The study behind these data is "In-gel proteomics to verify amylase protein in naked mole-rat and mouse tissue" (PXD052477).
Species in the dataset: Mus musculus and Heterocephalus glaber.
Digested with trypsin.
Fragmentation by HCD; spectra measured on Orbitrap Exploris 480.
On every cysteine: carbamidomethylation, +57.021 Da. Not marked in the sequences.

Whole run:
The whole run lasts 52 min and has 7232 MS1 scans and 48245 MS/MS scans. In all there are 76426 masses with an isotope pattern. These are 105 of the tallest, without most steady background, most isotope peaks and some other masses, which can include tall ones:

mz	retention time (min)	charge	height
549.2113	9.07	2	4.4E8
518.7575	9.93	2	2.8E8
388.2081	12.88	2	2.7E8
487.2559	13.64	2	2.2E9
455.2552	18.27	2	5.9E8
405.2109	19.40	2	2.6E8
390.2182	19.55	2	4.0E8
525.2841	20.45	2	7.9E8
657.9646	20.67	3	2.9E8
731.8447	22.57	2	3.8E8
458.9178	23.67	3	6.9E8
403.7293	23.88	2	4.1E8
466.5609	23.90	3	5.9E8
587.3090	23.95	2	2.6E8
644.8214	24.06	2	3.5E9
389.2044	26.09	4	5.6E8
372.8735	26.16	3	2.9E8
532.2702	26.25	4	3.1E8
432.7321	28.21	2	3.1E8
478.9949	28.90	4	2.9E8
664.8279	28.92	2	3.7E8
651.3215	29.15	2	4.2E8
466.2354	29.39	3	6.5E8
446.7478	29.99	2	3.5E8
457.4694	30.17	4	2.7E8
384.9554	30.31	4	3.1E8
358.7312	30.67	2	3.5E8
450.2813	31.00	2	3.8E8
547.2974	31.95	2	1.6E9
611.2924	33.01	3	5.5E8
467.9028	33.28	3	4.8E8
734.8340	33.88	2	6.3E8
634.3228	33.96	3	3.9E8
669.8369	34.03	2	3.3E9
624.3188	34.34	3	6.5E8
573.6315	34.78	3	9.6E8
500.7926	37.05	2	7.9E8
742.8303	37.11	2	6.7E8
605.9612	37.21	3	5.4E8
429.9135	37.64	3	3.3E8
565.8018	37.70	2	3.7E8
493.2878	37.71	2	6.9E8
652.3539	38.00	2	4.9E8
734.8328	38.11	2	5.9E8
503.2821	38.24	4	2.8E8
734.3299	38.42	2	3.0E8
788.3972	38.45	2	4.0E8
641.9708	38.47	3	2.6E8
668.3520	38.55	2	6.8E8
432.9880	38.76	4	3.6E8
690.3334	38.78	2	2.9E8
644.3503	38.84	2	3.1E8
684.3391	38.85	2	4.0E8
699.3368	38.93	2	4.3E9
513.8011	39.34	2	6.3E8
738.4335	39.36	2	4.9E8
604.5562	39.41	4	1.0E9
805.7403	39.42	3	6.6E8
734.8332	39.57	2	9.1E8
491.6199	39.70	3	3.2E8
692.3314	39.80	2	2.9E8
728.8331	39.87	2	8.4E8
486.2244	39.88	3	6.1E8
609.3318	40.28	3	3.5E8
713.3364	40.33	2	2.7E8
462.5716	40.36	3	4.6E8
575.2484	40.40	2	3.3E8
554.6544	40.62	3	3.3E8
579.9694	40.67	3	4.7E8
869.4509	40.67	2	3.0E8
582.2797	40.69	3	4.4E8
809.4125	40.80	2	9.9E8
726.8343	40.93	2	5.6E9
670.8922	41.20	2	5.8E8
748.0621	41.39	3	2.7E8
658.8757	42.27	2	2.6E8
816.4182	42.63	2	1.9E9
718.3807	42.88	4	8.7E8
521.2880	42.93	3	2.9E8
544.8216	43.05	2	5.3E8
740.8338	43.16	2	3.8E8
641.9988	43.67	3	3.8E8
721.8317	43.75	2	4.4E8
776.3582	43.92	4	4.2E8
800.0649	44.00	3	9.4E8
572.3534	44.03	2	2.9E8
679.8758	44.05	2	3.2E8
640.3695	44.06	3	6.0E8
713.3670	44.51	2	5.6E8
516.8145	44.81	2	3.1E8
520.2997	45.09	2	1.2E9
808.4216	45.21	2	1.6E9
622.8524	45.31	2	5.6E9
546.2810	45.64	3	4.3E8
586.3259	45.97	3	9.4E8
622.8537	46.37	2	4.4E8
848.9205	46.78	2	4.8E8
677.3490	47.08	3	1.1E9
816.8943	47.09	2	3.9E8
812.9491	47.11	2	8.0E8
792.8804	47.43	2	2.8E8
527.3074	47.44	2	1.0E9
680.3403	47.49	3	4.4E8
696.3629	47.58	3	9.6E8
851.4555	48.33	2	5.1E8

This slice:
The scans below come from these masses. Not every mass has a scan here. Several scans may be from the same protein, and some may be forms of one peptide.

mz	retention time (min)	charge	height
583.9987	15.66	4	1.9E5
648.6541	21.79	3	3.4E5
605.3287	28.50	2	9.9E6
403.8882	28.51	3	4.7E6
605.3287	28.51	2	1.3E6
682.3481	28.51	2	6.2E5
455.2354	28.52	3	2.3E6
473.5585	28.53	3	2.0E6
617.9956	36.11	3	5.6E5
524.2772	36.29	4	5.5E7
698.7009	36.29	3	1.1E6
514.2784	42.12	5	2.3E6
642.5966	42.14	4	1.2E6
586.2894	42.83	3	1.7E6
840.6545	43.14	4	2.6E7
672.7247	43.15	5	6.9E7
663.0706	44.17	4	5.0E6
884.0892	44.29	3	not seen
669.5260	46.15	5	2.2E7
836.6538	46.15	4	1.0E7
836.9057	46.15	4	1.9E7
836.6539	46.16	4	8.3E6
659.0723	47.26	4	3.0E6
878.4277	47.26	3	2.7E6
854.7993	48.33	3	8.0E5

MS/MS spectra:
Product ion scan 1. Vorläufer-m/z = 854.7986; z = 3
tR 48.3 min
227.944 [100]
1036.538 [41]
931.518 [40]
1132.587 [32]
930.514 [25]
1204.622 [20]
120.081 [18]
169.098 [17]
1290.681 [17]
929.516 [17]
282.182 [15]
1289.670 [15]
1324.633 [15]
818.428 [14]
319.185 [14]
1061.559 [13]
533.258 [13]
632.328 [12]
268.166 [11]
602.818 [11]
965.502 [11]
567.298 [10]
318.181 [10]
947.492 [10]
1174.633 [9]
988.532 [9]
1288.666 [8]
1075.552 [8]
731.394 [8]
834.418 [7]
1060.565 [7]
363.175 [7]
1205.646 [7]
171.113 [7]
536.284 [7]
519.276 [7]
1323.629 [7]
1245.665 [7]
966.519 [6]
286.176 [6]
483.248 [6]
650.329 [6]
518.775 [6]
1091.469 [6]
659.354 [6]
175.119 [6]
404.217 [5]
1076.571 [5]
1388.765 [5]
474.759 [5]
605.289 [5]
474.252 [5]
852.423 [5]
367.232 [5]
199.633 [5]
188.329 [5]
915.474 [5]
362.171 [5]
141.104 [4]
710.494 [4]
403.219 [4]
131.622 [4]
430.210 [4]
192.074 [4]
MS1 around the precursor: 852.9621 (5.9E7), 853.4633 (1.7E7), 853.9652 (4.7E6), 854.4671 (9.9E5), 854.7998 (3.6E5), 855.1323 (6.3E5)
Explained peaks: 404.217 y(3) +QEK | 533.258 y(4) +E | 632.328 y(5) +V | 731.394 y(6) +V | 818.428 y(7) +S | 931.518 y(8) +L | 988.532 y(9) +G | 1075.552 y(10) +S | 1132.587 y(11) +G | 1245.665 y(12) +L | 171.113 b(2) +AV | 536.284 b(5) +DHI | 650.329 b(6) +N | 852.423 b(8) +TT | 965.502 b(9) +I | 483.248 b(9)(2+) | 1036.538 b(10) +A | 518.775 b(10)(2+) | 567.298 b(11)(2+) +P | 1204.622 b(12) +A | 602.818 b(12)(2+) | 659.354 b(13)(2+) +L | 834.418 b(8)-H2O | 947.492 b(9)-H2O | 474.252 b(9)-H2O(2+) | 141.104 AP-CO internal | 169.098 AP internal | 268.166 TIA-H2O internal | 282.182 IAP internal | 286.176 TIA internal | 519.276 b(10)(2+) M+1
Candidates, best first:
#1 AVDHINTTIAPALLGSGLSVVEQEK [0.99]

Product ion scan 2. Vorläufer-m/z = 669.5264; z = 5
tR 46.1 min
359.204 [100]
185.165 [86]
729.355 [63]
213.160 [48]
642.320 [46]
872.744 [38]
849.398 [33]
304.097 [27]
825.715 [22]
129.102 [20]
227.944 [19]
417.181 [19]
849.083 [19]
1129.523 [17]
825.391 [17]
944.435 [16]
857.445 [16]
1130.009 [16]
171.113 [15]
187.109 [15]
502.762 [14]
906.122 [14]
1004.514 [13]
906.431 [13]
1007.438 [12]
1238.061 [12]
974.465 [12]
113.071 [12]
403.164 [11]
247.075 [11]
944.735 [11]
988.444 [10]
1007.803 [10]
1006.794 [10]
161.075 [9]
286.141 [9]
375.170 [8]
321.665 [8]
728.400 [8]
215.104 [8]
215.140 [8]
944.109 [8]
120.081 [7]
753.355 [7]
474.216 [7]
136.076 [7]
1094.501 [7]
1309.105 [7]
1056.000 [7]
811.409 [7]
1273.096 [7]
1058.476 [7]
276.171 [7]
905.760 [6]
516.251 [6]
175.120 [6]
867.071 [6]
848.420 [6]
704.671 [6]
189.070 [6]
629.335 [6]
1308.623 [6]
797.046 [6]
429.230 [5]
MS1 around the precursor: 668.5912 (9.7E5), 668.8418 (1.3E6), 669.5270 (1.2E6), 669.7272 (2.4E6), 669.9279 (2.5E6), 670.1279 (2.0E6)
Explained peaks: 175.120 y(1) +R | 359.204 y(3) +PS | 642.320 y(6) +PAD | 321.665 y(6)(2+) | 729.355 y(7) +S | 857.445 y(8) +K | 429.230 y(8)(2+) | 1004.514 y(9) +F | 502.762 y(9)(2+) | 848.420 y(15)(2+) | 974.465 y(17)(2+) +HD | 1056.000 y(18)(2+) +Y | 1129.523 y(19)(2+) +F | 753.355 y(19)(3+) | 825.391 y(21)(3+) +SE | 1273.096 y(22)(2+) +A | 1308.623 y(23)(2+) +A | 872.744 y(23)(3+) | 905.760 y(24)(3+) +V | 944.109 y(25)(3+) +D | 1006.794 y(27)(3+) +GM | 213.160 b(2) +IV | 629.335 b(6) | 728.400 b(7) +V | 704.671 b(19)(3+) | 811.409 y(14)-NH3(2+) | 185.165 a(2) | 161.075 GM-CO internal | 171.113 IG internal | 187.109 DV-CO internal | 189.070 GM internal | 215.104 DV internal | 247.075 MD internal | 276.171 FK internal | 286.141 DVA internal | 304.097 GMD internal | 403.164 GMDV internal | 417.181 IGMD internal | 120.081 F immonium | 136.076 Y immonium
Candidates, best first:
#1 IVIGMDVAASEFYHDGKYDLDFKSPADPSR [0.99]

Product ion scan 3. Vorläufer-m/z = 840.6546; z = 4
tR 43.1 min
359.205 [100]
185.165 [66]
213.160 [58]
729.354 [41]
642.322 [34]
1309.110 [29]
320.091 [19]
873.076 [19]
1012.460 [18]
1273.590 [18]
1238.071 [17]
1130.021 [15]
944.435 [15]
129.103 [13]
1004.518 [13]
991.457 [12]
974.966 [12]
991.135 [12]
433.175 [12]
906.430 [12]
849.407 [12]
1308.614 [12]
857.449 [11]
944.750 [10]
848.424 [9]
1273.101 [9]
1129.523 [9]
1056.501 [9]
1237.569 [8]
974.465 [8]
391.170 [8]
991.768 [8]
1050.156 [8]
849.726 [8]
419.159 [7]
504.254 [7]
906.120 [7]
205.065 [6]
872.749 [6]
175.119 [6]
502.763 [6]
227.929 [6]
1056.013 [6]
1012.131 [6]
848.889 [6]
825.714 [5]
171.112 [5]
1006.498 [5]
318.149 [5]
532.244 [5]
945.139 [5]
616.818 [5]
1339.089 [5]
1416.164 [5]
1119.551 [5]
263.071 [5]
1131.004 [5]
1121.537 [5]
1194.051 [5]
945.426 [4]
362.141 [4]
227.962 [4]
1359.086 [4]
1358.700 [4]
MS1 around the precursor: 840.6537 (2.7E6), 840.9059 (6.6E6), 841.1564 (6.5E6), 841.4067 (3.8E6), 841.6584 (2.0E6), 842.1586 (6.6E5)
Against scan 2, the neutral mass is about 15.99 Da heavier. The peaks in common include scan 2's y(7), y(8), y(9), y(9)(2+), y(15)(2+), y(17)(2+), y(19)(2+) and y(23)(2+). Shifted by that mass, divided by the ion's charge: scan 2's y(27)(3+) to 1012.131.
Explained peaks: 175.119 y(1) +R | 359.205 y(3) +PS | 642.322 y(6) +PAD | 729.354 y(7) +S | 857.449 y(8) +K | 1004.518 y(9) +F | 502.763 y(9)(2+) | 1119.551 y(10) +D | 616.818 y(11)(2+) +L | 848.424 y(15)(2+) | 974.465 y(17)(2+) +HD | 1129.523 y(19)(2+) +FY | 1194.051 y(20)(2+) +E | 1237.569 y(21)(2+) +S | 1308.614 y(23)(2+) +AA | 1012.131 y(27)(3+) | 213.160 b(2) +IV | 185.165 a(2) | 171.112 IG internal | 205.065 GM[Oxidation] internal | 263.071 M[Oxidation]D internal | 318.149 IGM[Oxidation] internal | 320.091 GM[Oxidation]D internal | 362.141 M[Oxidation]DV internal | 419.159 GM[Oxidation]DV internal | 433.175 IGM[Oxidation]D internal | 974.966 y(17)(2+) M+1 | 1012.460 y(27)(3+) M+1 | 1130.021 y(19)(2+) M+1 | 1238.071 y(21)(2+) M+1 | 1309.110 y(23)(2+) M+1
Candidates, best first:
#1 IVIGM[Oxidation]DVAASEFYHDGKYDLDFKSPADPSR [0.99]

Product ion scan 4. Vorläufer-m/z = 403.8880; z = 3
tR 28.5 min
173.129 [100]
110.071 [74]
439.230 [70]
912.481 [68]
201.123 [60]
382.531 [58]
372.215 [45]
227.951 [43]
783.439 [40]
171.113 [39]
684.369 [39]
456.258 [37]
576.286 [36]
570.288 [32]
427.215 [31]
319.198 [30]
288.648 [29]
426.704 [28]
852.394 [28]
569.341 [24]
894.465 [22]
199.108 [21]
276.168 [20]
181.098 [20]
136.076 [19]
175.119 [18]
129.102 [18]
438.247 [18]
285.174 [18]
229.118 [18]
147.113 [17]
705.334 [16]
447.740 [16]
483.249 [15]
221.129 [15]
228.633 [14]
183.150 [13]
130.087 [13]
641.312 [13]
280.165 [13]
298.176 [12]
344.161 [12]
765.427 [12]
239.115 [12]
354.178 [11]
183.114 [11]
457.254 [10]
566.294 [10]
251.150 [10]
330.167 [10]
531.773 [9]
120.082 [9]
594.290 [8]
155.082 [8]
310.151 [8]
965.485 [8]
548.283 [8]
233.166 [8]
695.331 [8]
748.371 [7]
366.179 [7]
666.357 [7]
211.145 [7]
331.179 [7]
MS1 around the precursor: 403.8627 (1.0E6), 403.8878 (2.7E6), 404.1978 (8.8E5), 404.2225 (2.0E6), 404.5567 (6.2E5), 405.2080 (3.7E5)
Explained peaks: 147.113 y(1) +K | 319.198 y(3) +TA | 456.258 y(4) +H | 228.633 y(4)(2+) | 569.341 y(5) +L | 285.174 y(5)(2+) | 684.369 y(6) +D | 783.439 y(7) +V | 912.481 y(8) +E | 199.108 b(2) +PT | 298.176 b(3) +V | 427.215 b(4) +E | 641.312 b(6) +VD | 129.102 y(1)-H2O | 130.087 y(1)-NH3 | 201.123 y(2)-NH3 | 438.247 y(4)-H2O | 439.230 y(4)-NH3 | 276.168 y(5)-H2O(2+) | 666.357 y(6)-H2O | 765.427 y(7)-H2O | 894.465 y(8)-H2O | 447.740 y(8)-H2O(2+) | 548.283 y(10)-NH3(2+) | 181.098 b(2)-H2O | 280.165 b(3)-H2O | 171.113 a(2) | 229.118 VE internal | 239.115 HT internal | 251.150 LH internal | 310.151 HTA internal | 330.167 TVE internal | 366.179 DLH internal | 110.071 H immonium
Candidates, best first:
#1 PTVEVDLHTAK [0.99]

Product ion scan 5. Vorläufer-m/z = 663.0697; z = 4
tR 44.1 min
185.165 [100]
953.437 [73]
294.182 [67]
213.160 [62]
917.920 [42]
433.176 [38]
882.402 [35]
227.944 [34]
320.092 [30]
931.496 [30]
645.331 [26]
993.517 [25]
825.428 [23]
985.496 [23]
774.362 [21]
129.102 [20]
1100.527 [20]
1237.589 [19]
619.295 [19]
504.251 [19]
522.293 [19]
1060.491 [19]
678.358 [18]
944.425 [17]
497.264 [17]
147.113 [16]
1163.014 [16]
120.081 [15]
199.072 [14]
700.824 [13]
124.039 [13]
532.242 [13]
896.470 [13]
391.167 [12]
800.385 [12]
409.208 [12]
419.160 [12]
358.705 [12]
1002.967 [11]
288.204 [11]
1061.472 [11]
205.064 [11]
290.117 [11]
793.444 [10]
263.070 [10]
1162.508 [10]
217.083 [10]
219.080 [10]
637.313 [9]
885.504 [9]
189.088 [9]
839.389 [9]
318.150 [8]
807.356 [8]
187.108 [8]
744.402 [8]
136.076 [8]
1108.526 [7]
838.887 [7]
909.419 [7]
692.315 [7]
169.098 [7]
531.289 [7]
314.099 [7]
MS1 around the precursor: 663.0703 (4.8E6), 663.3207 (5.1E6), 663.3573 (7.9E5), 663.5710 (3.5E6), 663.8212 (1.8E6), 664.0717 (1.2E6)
Against scan 3, this peptide measures about 710.34 Da lighter. Shared peaks include that scan's b(2). Shifted by that mass, divided by the ion's charge: that scan's y(8) to 147.113 (y(1) here), y(9) to 294.182 (y(2) here), y(10) to 409.208 (y(3) here), y(17)(2+) to 619.295 (y(10)(2+) here), y(19)(2+) to 774.362 (y(12)(2+) here).
Explained peaks: 147.113 y(1) +K | 294.182 y(2) +F | 409.208 y(3) +D | 522.293 y(4) +L | 637.313 y(5) +D | 800.385 y(6) +Y | 985.496 y(8) +GK | 1100.527 y(9) +D | 1237.589 y(10) +H | 619.295 y(10)(2+) | 700.824 y(11)(2+) +Y | 774.362 y(12)(2+) +F | 838.887 y(13)(2+) +E | 882.402 y(14)(2+) +S | 917.920 y(15)(2+) +A | 953.437 y(16)(2+) +A | 1002.967 y(17)(2+) +V | 1060.491 y(18)(2+) +D | 1162.508 y(20)(2+) +GM[Oxidation] | 213.160 b(2) +IV | 645.331 b(6) | 744.402 b(7) +V | 129.102 y(1)-H2O | 692.315 y(11)-NH3(2+) | 909.419 y(15)-NH3(2+) | 944.425 y(16)-H2O(2+) | 185.165 a(2) | 189.088 SE-CO internal | 199.072 SE-H2O internal | 205.064 GM[Oxidation] internal | 217.083 SE internal | 263.070 M[Oxidation]D internal | 318.150 IGM[Oxidation] internal | 320.092 GM[Oxidation]D internal | 419.160 GM[Oxidation]DV internal | 433.176 IGM[Oxidation]D internal | 120.081 F immonium | 136.076 Y immonium | 839.389 y(13)(2+) M+1 | 1163.014 y(20)(2+) M+1
Candidates, best first:
#1 IVIGM[Oxidation]DVAASEFYHDGKYDLDFK [0.99]

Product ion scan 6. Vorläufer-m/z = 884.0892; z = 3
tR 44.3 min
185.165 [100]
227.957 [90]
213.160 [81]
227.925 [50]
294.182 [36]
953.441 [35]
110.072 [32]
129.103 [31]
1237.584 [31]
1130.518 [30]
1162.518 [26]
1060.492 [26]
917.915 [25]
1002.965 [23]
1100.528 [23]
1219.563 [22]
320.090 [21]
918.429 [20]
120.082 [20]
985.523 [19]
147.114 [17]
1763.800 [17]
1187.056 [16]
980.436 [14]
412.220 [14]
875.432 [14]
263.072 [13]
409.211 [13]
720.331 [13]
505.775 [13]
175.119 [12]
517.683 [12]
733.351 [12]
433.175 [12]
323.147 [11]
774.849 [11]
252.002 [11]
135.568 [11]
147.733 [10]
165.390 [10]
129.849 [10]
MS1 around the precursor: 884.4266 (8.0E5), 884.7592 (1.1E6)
Explained peaks: 147.114 y(1) +K | 294.182 y(2) +F | 409.211 y(3) +D | 1100.528 y(9) | 1237.584 y(10) +H | 1763.800 y(14) | 917.915 y(15)(2+) +A | 953.441 y(16)(2+) +A | 1002.965 y(17)(2+) +V | 1060.492 y(18)(2+) +D | 1162.518 y(20)(2+) +GM[Oxidation] | 213.160 b(2) +IV | 129.103 y(1)-H2O | 1219.563 y(10)-H2O | 1130.518 y(20)-CH4SO(2+) | 185.165 a(2) | 263.072 M[Oxidation]D internal | 320.090 GM[Oxidation]D internal | 433.175 IGM[Oxidation]D internal | 110.072 H immonium | 120.082 F immonium
Candidates, best first:
#1 IVIGM[Oxidation]DVAASEFYHDGKYDLDFK as its M+1 isotope [0.99]

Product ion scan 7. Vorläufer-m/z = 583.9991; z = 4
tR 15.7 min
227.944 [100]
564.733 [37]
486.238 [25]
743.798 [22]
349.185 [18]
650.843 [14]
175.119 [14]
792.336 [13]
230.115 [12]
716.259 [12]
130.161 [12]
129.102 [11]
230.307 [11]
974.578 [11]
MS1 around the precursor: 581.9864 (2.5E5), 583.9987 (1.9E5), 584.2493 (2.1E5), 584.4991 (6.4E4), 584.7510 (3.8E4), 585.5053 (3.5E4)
Explained peaks: 175.119 y(1) +R | 349.185 y(3) +SS | 486.238 y(4) +H | 564.733 y(9)(2+) | 743.798 y(13)(2+) | 230.115 b(2) +TQ
Candidates, best first:
#1 TQSNDTSLDSGVDM[Oxidation]NEHHSSR [0.90]

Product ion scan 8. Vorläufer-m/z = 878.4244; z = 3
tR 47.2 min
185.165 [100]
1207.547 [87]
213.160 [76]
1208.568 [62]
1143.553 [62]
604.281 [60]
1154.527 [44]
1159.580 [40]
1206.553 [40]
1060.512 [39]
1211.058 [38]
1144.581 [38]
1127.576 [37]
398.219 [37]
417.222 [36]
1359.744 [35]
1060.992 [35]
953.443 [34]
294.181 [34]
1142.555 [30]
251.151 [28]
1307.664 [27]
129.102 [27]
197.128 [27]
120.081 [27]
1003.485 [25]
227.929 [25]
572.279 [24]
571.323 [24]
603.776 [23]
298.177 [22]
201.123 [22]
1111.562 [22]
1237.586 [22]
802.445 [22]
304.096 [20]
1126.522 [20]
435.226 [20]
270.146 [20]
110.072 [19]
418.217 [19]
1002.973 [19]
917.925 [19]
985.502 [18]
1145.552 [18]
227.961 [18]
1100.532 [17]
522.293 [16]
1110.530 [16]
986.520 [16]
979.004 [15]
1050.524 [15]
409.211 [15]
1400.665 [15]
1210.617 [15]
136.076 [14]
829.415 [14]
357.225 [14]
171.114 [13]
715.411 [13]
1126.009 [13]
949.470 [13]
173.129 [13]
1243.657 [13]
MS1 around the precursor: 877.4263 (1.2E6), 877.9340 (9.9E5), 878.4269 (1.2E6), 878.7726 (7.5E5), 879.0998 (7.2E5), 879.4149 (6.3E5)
Relative to scan 5, the neutral mass is about 16.00 Da lighter. Shared peaks include scan 5's y(3), y(4), y(8), y(9), y(10), y(15)(2+), y(16)(2+) and y(17)(2+). Moved by the same mass, divided by the ion's charge: that scan's y(20)(2+) to 1154.527.
Explained peaks: 294.181 y(2) +FK | 409.211 y(3) +D | 522.293 y(4) +L | 985.502 y(8) | 1100.532 y(9) +D | 1237.586 y(10) +H | 1400.665 y(11) +Y | 917.925 y(15)(2+) | 953.443 y(16)(2+) +A | 1002.973 y(17)(2+) +V | 1126.009 y(19)(2+) +MD | 1154.527 y(20)(2+) +G | 1211.058 y(21)(2+) +I | 213.160 b(2) +IV | 129.102 y(1)-H2O | 185.165 a(2) | 304.096 GMD internal | 110.072 H immonium | 120.081 F immonium | 136.076 Y immonium
Candidates, best first:
#1 IVIGMDVAASEFYHDGKYDLDFK [0.99]

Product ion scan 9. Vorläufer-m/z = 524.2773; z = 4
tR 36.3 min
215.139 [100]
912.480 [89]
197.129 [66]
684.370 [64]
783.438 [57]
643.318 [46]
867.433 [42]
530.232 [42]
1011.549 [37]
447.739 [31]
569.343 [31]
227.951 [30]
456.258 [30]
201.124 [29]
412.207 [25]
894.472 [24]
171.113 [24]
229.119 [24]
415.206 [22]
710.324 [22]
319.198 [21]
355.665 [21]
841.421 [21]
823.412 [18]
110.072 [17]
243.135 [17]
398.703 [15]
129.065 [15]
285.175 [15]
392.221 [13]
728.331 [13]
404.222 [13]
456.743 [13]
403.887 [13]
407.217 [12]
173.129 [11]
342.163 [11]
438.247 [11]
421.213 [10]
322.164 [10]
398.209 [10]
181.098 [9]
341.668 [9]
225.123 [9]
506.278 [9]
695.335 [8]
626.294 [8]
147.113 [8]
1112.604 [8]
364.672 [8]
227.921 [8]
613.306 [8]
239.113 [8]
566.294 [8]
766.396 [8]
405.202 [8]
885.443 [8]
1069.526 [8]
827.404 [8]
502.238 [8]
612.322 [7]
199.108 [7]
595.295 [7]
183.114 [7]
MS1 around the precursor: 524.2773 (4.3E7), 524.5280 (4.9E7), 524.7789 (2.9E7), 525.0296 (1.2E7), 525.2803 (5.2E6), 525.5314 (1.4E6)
Relative to scan 4, the neutral mass is about 884.44 Da heavier. Recurring here: scan 4's y(1), y(3), y(4), y(5), y(5)(2+), y(6), y(7) and y(8).
Explained peaks: 147.113 y(1) +K | 319.198 y(3) +TA | 456.258 y(4) +H | 569.343 y(5) +L | 285.175 y(5)(2+) | 684.370 y(6) +D | 783.438 y(7) +V | 392.221 y(7)(2+) | 912.480 y(8) +E | 456.743 y(8)(2+) | 1011.549 y(9) +V | 506.278 y(9)(2+) | 1112.604 y(10) +T | 403.887 y(11)(3+) +P | 243.135 b(2) +EI | 885.443 b(8) | 201.124 y(2)-NH3 | 438.247 y(4)-H2O | 894.472 y(8)-H2O | 447.739 y(8)-H2O(2+) | 225.123 b(2)-H2O | 867.433 b(8)-H2O | 215.139 a(2) | 171.113 PT-CO internal | 181.098 PT-H2O internal | 199.108 PT internal | 229.119 LD internal | 239.113 HT internal | 415.206 SRGN internal | 110.072 H immonium | 404.222 y(11)(3+) M+1
Candidates, best first:
#1 EILDSRGNPTVEVDLHTAK [0.99]

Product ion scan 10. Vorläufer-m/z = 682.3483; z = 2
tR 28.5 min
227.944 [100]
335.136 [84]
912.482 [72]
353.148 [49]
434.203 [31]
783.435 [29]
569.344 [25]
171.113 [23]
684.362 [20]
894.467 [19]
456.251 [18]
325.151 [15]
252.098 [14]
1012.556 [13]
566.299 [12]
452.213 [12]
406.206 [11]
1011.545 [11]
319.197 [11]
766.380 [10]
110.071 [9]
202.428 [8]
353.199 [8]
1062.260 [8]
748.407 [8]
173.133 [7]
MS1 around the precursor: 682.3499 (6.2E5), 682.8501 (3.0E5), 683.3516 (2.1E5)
Relative to scan 4, this peptide measures about 154.04 Da heavier. The two peak together, so the shorter may have broken off the longer in the ion source. Recurring here: scan 4's y(3), y(4), y(5), y(6), y(7) and y(8). Moved by the same mass: that scan's b(2) to 353.148 (b(4) here), b(3) to 452.213 (b(5) here).
Explained peaks: 319.197 y(3) +TAK | 456.251 y(4) +H | 569.344 y(5) +L | 684.362 y(6) +D | 783.435 y(7) +V | 912.482 y(8) +E | 1011.545 y(9) +V | 252.098 b(3) +GN[Ammonia-loss]P | 353.148 b(4) +T | 452.213 b(5) +V | 894.467 y(8)-H2O | 335.136 b(4)-H2O | 434.203 b(5)-H2O | 325.151 a(4) | 110.071 H immonium | 1012.556 y(9) M+1
Candidates, best first:
#1 GN[Ammonia-loss]PTVEVDLHTAK [0.70]
#2 something unlisted [0.30]

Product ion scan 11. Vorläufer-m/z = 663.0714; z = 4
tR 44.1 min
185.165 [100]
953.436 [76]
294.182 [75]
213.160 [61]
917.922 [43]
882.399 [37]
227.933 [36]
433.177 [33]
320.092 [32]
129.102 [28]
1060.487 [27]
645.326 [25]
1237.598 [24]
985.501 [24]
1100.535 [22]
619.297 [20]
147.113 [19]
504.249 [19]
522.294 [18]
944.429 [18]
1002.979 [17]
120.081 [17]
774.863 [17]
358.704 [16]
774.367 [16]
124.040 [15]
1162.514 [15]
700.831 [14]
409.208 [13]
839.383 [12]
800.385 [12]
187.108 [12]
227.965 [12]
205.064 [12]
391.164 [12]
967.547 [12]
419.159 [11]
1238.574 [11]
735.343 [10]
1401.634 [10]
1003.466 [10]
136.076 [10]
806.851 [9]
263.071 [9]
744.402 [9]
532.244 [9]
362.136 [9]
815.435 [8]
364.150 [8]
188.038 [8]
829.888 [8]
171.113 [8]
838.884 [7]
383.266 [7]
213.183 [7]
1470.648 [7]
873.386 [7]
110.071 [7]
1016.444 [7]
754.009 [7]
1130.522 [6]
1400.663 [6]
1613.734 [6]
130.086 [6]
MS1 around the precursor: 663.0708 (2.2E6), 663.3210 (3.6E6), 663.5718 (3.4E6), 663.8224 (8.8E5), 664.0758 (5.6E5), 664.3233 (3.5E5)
The same precursor as scan 5 and at about the same time. Recurring here: scan 5's y(12)(2+), y(13)(2+), y(14)(2+), y(15)(2+), y(16)(2+), y(17)(2+), y(18)(2+) and y(20)(2+).
Explained peaks: 147.113 y(1) +K | 294.182 y(2) +F | 409.208 y(3) +D | 522.294 y(4) +L | 800.385 y(6) +YD | 985.501 y(8) +GK | 1100.535 y(9) +D | 1237.598 y(10) +H | 619.297 y(10)(2+) | 1400.663 y(11) +Y | 700.831 y(11)(2+) | 774.367 y(12)(2+) +F | 838.884 y(13)(2+) +E | 882.399 y(14)(2+) +S | 917.922 y(15)(2+) +A | 953.436 y(16)(2+) +A | 1002.979 y(17)(2+) +V | 1060.487 y(18)(2+) +D | 1162.514 y(20)(2+) +GM[Oxidation] | 213.160 b(2) +IV | 383.266 b(4) +IG | 645.326 b(6) +M[Oxidation]D | 744.402 b(7) +V | 815.435 b(8) +A | 129.102 y(1)-H2O | 130.086 y(1)-NH3 | 829.888 y(13)-H2O(2+) | 873.386 y(14)-H2O(2+) | 944.429 y(16)-H2O(2+) | 1130.522 y(20)-CH4SO(2+) | 185.165 a(2) | 171.113 IG internal | 205.064 GM[Oxidation] internal | 263.071 M[Oxidation]D internal | 320.092 GM[Oxidation]D internal | 364.150 SEF internal | 419.159 GM[Oxidation]DV internal | 433.177 IGM[Oxidation]D internal | 110.071 H immonium | 120.081 F immonium | 136.076 Y immonium | 774.863 y(12)(2+) M+1 | 839.383 y(13)(2+) M+1
Candidates, best first:
#1 IVIGM[Oxidation]DVAASEFYHDGKYDLDFK [0.99]

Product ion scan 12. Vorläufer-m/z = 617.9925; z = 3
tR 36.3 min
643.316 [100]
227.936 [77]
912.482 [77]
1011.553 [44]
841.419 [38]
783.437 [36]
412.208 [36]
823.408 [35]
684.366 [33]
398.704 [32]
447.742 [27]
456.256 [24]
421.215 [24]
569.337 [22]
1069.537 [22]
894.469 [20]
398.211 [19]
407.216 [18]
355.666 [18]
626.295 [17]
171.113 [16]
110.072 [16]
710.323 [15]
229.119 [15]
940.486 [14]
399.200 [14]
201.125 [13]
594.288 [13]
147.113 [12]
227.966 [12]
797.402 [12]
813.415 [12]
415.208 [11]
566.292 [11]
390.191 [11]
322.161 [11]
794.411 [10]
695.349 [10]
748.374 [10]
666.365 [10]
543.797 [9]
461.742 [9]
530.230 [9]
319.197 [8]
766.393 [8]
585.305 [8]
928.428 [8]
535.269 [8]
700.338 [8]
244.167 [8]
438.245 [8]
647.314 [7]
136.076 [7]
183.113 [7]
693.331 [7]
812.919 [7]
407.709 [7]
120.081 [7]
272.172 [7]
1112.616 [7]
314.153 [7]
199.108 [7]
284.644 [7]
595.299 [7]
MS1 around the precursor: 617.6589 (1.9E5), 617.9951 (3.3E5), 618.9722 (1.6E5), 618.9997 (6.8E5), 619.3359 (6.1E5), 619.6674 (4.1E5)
Compared with scan 9, the neutral mass is about 242.12 Da lighter. The peaks in common include that scan's y(3), y(4), y(5), y(6), y(7), y(8), y(9) and y(10). Shifted by that mass: scan 9's b(8) to 643.316 (b(6) here).
Explained peaks: 147.113 y(1) +K | 319.197 y(3) +TA | 456.256 y(4) +H | 569.337 y(5) +L | 684.366 y(6) +D | 783.437 y(7) +V | 912.482 y(8) +E | 1011.553 y(9) +V | 1112.616 y(10) +T | 229.119 b(2) +LD | 643.316 b(6) | 322.161 b(6)(2+) | 841.419 b(8) +PT | 421.215 b(8)(2+) | 940.486 b(9) +V | 1069.537 b(10) +E | 535.269 b(10)(2+) | 438.245 y(4)-H2O | 666.365 y(6)-H2O | 894.469 y(8)-H2O | 447.742 y(8)-H2O(2+) | 626.295 b(6)-NH3 | 823.408 b(8)-H2O | 412.208 b(8)-H2O(2+) | 461.742 b(9)-H2O(2+) | 201.125 a(2) | 171.113 PT-CO internal | 199.108 PT internal | 415.208 SRGN internal | 110.072 H immonium
Candidates, best first:
#1 LDSRGNPTVEVDLHTAK [0.99]

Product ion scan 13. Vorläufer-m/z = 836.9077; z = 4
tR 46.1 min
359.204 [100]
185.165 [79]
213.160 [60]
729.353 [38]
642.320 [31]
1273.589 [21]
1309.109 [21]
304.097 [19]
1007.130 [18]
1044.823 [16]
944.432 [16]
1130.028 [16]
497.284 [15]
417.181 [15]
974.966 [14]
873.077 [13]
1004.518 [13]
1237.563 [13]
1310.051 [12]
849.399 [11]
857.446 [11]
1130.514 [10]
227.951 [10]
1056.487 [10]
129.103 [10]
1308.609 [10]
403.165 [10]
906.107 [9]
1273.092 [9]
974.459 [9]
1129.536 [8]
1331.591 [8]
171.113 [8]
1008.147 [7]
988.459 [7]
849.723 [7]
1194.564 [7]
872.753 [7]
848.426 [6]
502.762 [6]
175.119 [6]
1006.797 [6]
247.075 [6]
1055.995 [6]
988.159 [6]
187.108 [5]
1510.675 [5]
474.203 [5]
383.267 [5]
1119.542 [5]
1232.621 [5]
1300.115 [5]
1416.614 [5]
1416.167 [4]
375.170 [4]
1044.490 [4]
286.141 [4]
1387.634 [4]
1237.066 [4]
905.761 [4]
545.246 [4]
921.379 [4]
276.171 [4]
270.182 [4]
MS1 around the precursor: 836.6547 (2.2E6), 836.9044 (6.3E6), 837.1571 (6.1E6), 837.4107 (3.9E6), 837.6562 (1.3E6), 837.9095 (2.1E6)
Explained peaks: 175.119 y(1) +R | 359.204 y(3) +PS | 642.320 y(6) +PAD | 729.353 y(7) +S | 857.446 y(8) +K | 1004.518 y(9) +F | 502.762 y(9)(2+) | 1119.542 y(10) +D | 1232.621 y(11) +L | 848.426 y(15)(2+) | 974.459 y(17)(2+) +HD | 1055.995 y(18)(2+) +Y | 1129.536 y(19)(2+) +F | 1237.563 y(21)(2+) +SE | 1273.092 y(22)(2+) +A | 1308.609 y(23)(2+) +A | 872.753 y(23)(3+) | 905.761 y(24)(3+) +V | 1006.797 y(27)(3+) +GMD | 1044.490 y(28)(3+) +I | 213.160 b(2) +IV | 383.267 b(4) +IG | 1056.487 b(19)(2+) | 185.165 a(2) | 171.113 IG internal | 247.075 MD internal | 270.182 VIG internal | 276.171 FK internal | 286.141 DVA internal | 304.097 GMD internal | 403.165 GMDV internal | 417.181 IGMD internal | 974.966 y(17)(2+) M+1 | 1007.130 y(27)(3+) M+1 | 1044.823 y(28)(3+) M+1 | 1130.028 y(19)(2+) M+1 | 1273.589 y(22)(2+) M+1 | 1309.109 y(23)(2+) M+1
Candidates, best first:
#1 IVIGMDVAASEFYHDGKYDLDFKSPADPSR as its M+1 isotope [0.99]

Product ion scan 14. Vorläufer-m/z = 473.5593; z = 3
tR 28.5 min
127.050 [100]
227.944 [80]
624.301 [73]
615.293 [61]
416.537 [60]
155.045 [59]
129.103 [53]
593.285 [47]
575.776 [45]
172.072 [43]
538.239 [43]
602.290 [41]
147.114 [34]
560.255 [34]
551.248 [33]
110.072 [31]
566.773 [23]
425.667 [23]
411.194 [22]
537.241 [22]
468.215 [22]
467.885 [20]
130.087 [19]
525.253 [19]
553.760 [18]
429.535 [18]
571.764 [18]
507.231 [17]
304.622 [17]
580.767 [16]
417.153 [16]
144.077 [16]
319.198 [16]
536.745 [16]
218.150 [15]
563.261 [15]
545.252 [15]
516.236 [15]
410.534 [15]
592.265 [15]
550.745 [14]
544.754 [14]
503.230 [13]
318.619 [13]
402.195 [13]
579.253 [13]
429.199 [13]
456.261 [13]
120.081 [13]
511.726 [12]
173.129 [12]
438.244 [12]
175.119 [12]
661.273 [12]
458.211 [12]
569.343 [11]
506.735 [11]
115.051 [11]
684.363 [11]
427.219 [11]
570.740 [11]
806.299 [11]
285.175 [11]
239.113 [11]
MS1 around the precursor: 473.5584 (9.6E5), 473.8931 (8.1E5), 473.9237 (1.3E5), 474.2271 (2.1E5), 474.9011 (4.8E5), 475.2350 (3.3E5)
Compared with scan 4, this peptide measures about 209.01 Da heavier. The two peak together, so the shorter may have broken off the longer in the ion source. Shared peaks include that scan's y(1), y(3), y(4), y(5), y(5)(2+) and y(6).
Explained peaks: 147.114 y(1) +K | 218.150 y(2) +A | 319.198 y(3) +T | 456.261 y(4) +H | 569.343 y(5) +L | 285.175 y(5)(2+) | 684.363 y(6) +D | 525.253 y(9)(2+) +VE[Cation:Ca]V | 575.776 y(10)(2+) +T | 624.301 y(11)(2+) +P | 416.537 y(11)(3+) | 172.072 b(2) +GN | 550.745 b(10)(2+) | 129.103 y(1)-H2O | 130.087 y(1)-NH3 | 438.244 y(4)-H2O | 566.773 y(10)-H2O(2+) | 615.293 y(11)-H2O(2+) | 155.045 b(2)-NH3 | 592.265 b(11)-H2O(2+) | 144.077 a(2) | 467.885 prec-NH3(3+) | 110.072 H immonium | 468.215 prec-NH3(3+) M+1
Candidates, best first:
#1 GNPTVEVDLHTAK with a calcium ion in place of two protons (+37.947 Da); the site is not settled [0.90]

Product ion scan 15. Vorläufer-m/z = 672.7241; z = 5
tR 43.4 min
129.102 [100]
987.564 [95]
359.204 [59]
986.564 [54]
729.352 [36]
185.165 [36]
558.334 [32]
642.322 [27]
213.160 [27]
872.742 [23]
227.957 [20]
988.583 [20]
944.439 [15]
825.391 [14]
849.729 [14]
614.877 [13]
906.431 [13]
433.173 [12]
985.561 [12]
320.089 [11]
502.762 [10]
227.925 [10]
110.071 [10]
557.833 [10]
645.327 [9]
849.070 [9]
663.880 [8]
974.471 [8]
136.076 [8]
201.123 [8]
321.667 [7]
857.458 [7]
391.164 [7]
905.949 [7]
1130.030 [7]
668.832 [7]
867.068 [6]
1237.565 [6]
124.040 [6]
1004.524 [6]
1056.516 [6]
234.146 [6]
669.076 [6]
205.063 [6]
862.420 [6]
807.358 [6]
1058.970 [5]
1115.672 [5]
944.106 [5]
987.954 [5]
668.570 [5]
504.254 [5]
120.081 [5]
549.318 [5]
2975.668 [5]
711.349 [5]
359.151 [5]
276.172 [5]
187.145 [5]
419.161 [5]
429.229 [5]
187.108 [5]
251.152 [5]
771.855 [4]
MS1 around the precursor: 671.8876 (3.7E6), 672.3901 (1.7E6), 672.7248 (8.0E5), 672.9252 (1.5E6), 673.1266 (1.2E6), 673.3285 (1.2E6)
The same neutral mass as scan 3, at another charge and at about the same time. Recurring here: that scan's y(3), y(6), y(7), y(8), y(9), y(9)(2+), y(17)(2+) and y(21)(2+).
Explained peaks: 359.204 y(3) +PSR | 642.322 y(6) +PAD | 321.667 y(6)(2+) | 729.352 y(7) +S | 857.458 y(8) +K | 429.229 y(8)(2+) | 1004.524 y(9) +F | 502.762 y(9)(2+) | 504.254 y(13)(3+) | 905.949 y(16)(2+) +DGK | 974.471 y(17)(2+) +H | 1237.565 y(21)(2+) | 825.391 y(21)(3+) | 849.070 y(22)(3+) +A | 872.742 y(23)(3+) +A | 944.106 y(25)(3+) +DV | 213.160 b(2) +IV | 645.327 b(6) | 711.349 y(7)-H2O | 185.165 a(2) | 419.161 GM[Oxidation]DV internal | 110.071 H immonium | 120.081 F immonium | 136.076 Y immonium | 944.439 y(25)(3+) M+1
Candidates, best first:
#1 IVIGM[Oxidation]DVAASEFYHDGKYDLDFKSPADPSR [0.90]

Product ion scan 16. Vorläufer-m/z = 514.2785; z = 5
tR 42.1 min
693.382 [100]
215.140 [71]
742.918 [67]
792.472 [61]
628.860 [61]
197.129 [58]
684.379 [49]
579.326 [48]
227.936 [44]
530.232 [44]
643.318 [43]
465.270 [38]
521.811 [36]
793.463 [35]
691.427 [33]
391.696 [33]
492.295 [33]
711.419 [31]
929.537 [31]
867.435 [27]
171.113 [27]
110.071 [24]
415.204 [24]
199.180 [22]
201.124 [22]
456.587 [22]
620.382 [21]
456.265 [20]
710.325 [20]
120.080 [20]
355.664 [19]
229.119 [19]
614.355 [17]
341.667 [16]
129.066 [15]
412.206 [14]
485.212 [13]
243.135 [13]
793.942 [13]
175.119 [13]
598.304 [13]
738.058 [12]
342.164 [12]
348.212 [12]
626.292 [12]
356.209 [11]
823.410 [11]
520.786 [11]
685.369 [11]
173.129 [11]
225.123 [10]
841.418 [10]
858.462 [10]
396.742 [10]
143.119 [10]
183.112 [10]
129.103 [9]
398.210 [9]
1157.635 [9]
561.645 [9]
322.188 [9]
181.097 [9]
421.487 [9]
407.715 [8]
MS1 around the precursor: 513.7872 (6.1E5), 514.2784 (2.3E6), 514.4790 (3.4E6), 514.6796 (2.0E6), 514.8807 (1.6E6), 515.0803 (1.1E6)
Relative to scan 9, the neutral mass is about 473.28 Da heavier. The peaks in common include scan 9's b(2). Shifted by that mass, divided by the ion's charge: scan 9's y(1) to 620.382 (y(5) here), y(3) to 792.472 (y(7) here), y(4) to 929.537 (y(8) here), y(5)(2+) to 521.811 (y(9)(2+) here), y(6) to 1157.635 (y(10) here).
Explained peaks: 175.119 y(1) +R | 322.188 y(2) +F | 492.295 y(4) +GL | 620.382 y(5) +K | 691.427 y(6) +A | 792.472 y(7) +T | 396.742 y(7)(2+) | 929.537 y(8) +H | 465.270 y(8)(2+) | 521.811 y(9)(2+) +L | 348.212 y(9)(3+) | 1157.635 y(10) +D | 579.326 y(10)(2+) | 628.860 y(11)(2+) +V | 693.382 y(12)(2+) +E | 742.918 y(13)(2+) +V | 561.645 y(15)(3+) +PT | 738.058 y(20)(3+) | 243.135 b(2) +EI | 456.265 y(8)-H2O(2+) | 684.379 y(12)-H2O(2+) | 225.123 b(2)-H2O | 867.435 b(8)-H2O | 215.140 a(2) | 143.119 GL-CO internal | 171.113 GL internal | 173.129 TV-CO internal | 183.112 TV-H2O internal | 201.124 TV internal | 229.119 LD internal | 415.204 SRGN internal | 110.071 H immonium | 120.080 F immonium
Candidates, best first:
#1 EILDSRGNPTVEVDLHTAKGLFR [0.99]

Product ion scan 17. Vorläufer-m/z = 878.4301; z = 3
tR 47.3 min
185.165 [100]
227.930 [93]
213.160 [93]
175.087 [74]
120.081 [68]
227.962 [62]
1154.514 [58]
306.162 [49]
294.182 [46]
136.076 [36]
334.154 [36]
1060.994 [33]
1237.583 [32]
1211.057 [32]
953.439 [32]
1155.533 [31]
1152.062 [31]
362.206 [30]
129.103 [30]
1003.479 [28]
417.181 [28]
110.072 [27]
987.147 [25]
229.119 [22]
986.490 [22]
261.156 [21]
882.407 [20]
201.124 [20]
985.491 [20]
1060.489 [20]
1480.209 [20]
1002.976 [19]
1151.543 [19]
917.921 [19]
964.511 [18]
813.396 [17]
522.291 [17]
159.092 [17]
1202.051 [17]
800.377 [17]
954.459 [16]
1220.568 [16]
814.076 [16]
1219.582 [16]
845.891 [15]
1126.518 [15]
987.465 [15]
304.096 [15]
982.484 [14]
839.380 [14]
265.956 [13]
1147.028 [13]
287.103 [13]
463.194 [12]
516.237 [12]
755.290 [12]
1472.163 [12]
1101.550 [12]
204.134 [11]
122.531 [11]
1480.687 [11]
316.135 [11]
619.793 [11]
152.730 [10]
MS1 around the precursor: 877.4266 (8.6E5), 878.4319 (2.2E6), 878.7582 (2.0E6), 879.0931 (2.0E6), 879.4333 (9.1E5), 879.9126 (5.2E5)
Same precursor as scan 8 and at about the same time. Recurring here: that scan's y(4), y(8), y(10), y(15)(2+), y(16)(2+), y(17)(2+), y(20)(2+) and y(21)(2+).
Explained peaks: 294.182 y(2) +FK | 522.291 y(4) +LD | 800.377 y(6) +YD | 985.491 y(8) +GK | 1237.583 y(10) +HD | 882.407 y(14)(2+) | 917.921 y(15)(2+) +A | 953.439 y(16)(2+) +A | 1002.976 y(17)(2+) +V | 1060.489 y(18)(2+) +D | 1154.514 y(20)(2+) +GM | 1211.057 y(21)(2+) +I | 213.160 b(2) +IV | 129.103 y(1)-H2O | 1219.582 y(10)-H2O | 1220.568 y(10)-NH3 | 1202.051 y(21)-H2O(2+) | 185.165 a(2) | 201.124 DL-CO internal | 229.119 DL internal | 304.096 GMD internal | 417.181 IGMD internal | 110.072 H immonium | 120.081 F immonium | 136.076 Y immonium | 986.490 y(8) M+1 | 1003.479 y(17)(2+) M+1 | 1060.994 y(18)(2+) M+1
Candidates, best first:
#1 IVIGMDVAASEFYHDGKYDLDFK [0.99]

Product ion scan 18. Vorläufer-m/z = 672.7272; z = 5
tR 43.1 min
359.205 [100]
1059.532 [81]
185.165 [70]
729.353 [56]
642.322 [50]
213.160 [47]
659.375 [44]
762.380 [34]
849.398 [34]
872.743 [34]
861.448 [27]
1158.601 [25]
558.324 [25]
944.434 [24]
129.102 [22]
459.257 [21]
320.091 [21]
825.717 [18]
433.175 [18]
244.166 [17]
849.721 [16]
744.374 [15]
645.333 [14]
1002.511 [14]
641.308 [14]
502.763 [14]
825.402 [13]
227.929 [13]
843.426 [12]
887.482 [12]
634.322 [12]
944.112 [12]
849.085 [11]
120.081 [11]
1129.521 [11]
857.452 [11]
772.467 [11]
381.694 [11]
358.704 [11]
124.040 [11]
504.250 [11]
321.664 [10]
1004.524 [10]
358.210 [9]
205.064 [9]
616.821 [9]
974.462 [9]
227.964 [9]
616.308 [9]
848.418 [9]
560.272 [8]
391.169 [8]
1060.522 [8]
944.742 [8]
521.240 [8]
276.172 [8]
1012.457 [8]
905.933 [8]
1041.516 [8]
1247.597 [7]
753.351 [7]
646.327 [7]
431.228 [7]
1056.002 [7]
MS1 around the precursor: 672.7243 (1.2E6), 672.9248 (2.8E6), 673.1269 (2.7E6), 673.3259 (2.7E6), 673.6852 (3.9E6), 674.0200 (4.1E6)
The same neutral mass as scan 3, at another charge and at about the same time. Recurring here: scan 3's y(7), y(8), y(9), y(9)(2+), y(11)(2+), y(15)(2+), y(17)(2+) and y(19)(2+).
Explained peaks: 359.205 y(3) +PSR | 642.322 y(6) +PAD | 321.664 y(6)(2+) | 729.353 y(7) +S | 857.452 y(8) +K | 1004.524 y(9) +F | 502.763 y(9)(2+) | 560.272 y(10)(2+) +D | 616.821 y(11)(2+) +L | 504.250 y(13)(3+) +YD | 848.418 y(15)(2+) +GK | 905.933 y(16)(2+) +D | 974.462 y(17)(2+) +H | 1056.002 y(18)(2+) +Y | 1129.521 y(19)(2+) +F | 753.351 y(19)(3+) | 872.743 y(23)(3+) | 944.112 y(25)(3+) +DV | 213.160 b(2) +IV | 645.333 b(6) | 185.165 a(2) | 205.064 GM[Oxidation] internal | 276.172 FK internal | 320.091 GM[Oxidation]D internal | 433.175 IGM[Oxidation]D internal | 120.081 F immonium
Candidates, best first:
#1 IVIGM[Oxidation]DVAASEFYHDGKYDLDFKSPADPSR [0.99]
Probably mixed in: FTGSAGIQVVGDDLTVTNPK/3 at m/z 673.69, with 244.166 y(2) | 358.210 y(3) | 459.257 y(4) | 521.240 b(6) | 558.324 y(5) | 634.322 b(7) | 659.375 y(6) | 762.380 b(8) | 861.448 b(9) | 887.482 y(8) | 1002.511 y(9) | 1059.532 y(10) | 1158.601 y(11) | 1247.597 b(13)

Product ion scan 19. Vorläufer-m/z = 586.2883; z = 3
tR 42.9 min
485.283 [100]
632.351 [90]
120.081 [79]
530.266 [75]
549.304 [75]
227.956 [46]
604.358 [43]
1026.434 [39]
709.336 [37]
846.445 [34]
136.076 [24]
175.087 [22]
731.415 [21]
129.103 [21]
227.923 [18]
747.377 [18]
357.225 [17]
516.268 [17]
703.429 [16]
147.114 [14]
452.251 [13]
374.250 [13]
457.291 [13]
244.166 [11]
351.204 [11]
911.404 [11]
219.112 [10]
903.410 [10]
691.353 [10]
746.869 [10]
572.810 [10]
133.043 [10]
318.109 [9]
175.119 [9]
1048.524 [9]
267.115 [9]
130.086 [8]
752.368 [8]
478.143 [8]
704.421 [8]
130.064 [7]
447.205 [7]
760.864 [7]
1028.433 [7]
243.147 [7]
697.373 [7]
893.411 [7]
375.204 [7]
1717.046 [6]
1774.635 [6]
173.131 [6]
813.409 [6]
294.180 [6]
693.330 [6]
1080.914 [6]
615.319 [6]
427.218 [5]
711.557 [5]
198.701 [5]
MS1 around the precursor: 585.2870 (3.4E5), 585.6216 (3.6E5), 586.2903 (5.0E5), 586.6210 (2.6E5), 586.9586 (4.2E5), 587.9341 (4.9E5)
Explained peaks: 147.114 y(1) +K | 294.180 y(2) +F | 351.204 y(3) +G | 452.251 y(4) +T | 549.304 y(5) +P | 709.336 y(6) +C | 911.404 y(7) +W[Oxidation] | 1026.434 y(8) +D | 357.225 b(3) +RSI | 485.283 b(4) +Q | 243.147 b(4)(2+) | 632.351 b(5) +F | 731.415 b(6) +V | 846.445 b(7) +D | 1048.524 b(8) +W[Oxidation] | 129.103 y(1)-H2O | 130.086 y(1)-NH3 | 447.205 y(7)-H2O(2+) | 615.319 b(5)-NH3 | 457.291 a(4) | 604.358 a(5) | 703.429 a(6) | 318.109 DW[Oxidation] internal | 375.204 QFV internal | 478.143 DW[Oxidation]C internal | 120.081 F immonium | 133.043 C(cam) immonium
Candidates, best first:
#1 RSIQFVDW[Oxidation]CPTGFK [0.90]

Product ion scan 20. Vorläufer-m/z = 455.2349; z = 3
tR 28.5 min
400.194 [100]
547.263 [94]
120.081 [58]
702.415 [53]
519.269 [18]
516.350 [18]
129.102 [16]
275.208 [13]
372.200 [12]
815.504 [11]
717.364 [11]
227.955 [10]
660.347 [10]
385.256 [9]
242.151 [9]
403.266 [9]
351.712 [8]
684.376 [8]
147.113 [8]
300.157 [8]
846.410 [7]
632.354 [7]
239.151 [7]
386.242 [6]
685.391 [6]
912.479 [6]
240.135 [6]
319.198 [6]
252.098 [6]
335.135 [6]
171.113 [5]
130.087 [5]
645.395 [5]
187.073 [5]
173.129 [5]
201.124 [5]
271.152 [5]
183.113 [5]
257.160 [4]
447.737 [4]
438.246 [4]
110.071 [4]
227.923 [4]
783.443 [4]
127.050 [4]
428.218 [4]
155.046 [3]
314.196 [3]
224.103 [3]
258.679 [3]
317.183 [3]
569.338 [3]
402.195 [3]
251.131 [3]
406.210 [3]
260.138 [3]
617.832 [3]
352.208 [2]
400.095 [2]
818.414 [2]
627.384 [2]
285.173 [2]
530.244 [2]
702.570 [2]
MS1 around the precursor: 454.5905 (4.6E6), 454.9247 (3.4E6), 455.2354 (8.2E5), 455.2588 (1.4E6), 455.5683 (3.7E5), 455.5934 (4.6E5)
Explained peaks: 147.113 y(1) +K | 319.198 y(3) +TA | 569.338 y(5) +LH | 285.173 y(5)(2+) | 684.376 y(6) +D | 783.443 y(7) +V | 912.479 y(8) +E | 155.046 b(2) +GN[Ammonia-loss] | 252.098 b(3) +P | 129.102 y(1)-H2O | 130.087 y(1)-NH3 | 201.124 y(2)-NH3 | 438.246 y(4)-H2O | 447.737 y(8)-H2O(2+) | 335.135 b(4)-H2O | 127.050 a(2) | 224.103 a(3) | 110.071 H immonium
Candidates, best first:
#1 GN[Ammonia-loss]PTVEVDLHTAK [0.40]
#2 something unlisted [0.60]

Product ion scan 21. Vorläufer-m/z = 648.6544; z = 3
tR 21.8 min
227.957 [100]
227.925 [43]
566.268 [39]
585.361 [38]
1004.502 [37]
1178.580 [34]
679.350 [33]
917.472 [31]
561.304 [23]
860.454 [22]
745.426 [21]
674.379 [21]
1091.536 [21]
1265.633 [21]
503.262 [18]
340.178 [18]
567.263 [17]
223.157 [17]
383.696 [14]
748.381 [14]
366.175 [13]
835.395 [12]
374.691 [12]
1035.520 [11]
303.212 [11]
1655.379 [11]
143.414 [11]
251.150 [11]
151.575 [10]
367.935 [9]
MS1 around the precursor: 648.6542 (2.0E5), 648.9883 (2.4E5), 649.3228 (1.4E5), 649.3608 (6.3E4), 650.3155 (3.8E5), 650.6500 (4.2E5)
Explained peaks: 303.212 y(2) +KR | 561.304 y(4) +EE | 674.379 y(5) +L | 745.426 y(6) +A | 860.454 y(7) +D | 917.472 y(8) +G | 1004.502 y(9) +S | 1091.536 y(10) +S | 1178.580 y(11) +S | 251.150 b(2) +HI | 566.268 b(5) +NSN | 679.350 b(6) +L | 340.178 b(6)(2+) | 383.696 b(7)(2+) +S | 748.381 b(7)-H2O | 374.691 b(7)-H2O(2+) | 835.395 b(8)-H2O | 223.157 a(2)
Candidates, best first:
#1 HINSNLSSSSGDALEEKR [0.99]

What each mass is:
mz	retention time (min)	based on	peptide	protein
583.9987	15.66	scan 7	TQSNDTSLDSGVDM[Oxidation]NEHHSSR	Fam171b
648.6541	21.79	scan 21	HINSNLSSSSGDALEEKR	Fam171b
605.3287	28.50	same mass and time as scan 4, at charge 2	PTVEVDLHTAK	Eno2
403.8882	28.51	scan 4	PTVEVDLHTAK	Eno2
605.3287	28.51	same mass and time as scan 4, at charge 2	PTVEVDLHTAK	Eno2
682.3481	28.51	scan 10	GN[Ammonia-loss]PTVEVDLHTAK (uncertain)	Eno2, if the peptide is right
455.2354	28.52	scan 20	GN[Ammonia-loss]PTVEVDLHTAK (only a guess)	Eno2, if the peptide is right
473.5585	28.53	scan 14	GNPTVEVDLHTAK + a calcium ion in place of two protons (+37.947 Da) (site open)	Eno2
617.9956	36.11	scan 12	LDSRGNPTVEVDLHTAK	Eno2
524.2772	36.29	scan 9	EILDSRGNPTVEVDLHTAK	Eno2
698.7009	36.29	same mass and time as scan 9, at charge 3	EILDSRGNPTVEVDLHTAK	Eno2
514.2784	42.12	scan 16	EILDSRGNPTVEVDLHTAKGLFR	Eno2
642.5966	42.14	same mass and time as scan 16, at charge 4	EILDSRGNPTVEVDLHTAKGLFR	Eno2
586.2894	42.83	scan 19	RSIQFVDW[Oxidation]CPTGFK	Tuba1b (or a close relative)
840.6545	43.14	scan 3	IVIGM[Oxidation]DVAASEFYHDGKYDLDFKSPADPSR	Eno2
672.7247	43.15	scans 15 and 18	IVIGM[Oxidation]DVAASEFYHDGKYDLDFKSPADPSR	Eno2
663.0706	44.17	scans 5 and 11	IVIGM[Oxidation]DVAASEFYHDGKYDLDFK	Eno2
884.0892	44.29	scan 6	IVIGM[Oxidation]DVAASEFYHDGKYDLDFK as its M+1 isotope	Eno2
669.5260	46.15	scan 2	IVIGMDVAASEFYHDGKYDLDFKSPADPSR	Eno2
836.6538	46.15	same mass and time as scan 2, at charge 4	IVIGMDVAASEFYHDGKYDLDFKSPADPSR	Eno2
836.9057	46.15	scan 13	IVIGMDVAASEFYHDGKYDLDFKSPADPSR as its M+1 isotope	Eno2
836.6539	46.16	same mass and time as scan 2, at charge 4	IVIGMDVAASEFYHDGKYDLDFKSPADPSR	Eno2
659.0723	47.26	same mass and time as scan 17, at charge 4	IVIGMDVAASEFYHDGKYDLDFK	Eno2
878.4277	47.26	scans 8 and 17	IVIGMDVAASEFYHDGKYDLDFK	Eno2
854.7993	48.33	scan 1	AVDHINTTIAPALLGSGLSVVEQEK	Eno2

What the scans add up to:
- Scans 1, 2, 3, 4, 5, 6, 8, 9, 11, 12, 13, 14, 15, 16, 17 and 18: 8 peptides of phosphopyruvate hydratase (Eno2, G5CAR8, Heterocephalus glaber). These scans cover residues 10-32, 65-89 and 240-269 of its 434 residues. Scans 10 and 20 may belong here too.
- Scans 7 and 21: 2 peptides of Protein FAM171B (Fam171b, A0AAX6SBK9, Heterocephalus glaber). These scans cover residues 516-533 and 718-738 of its 846 residues.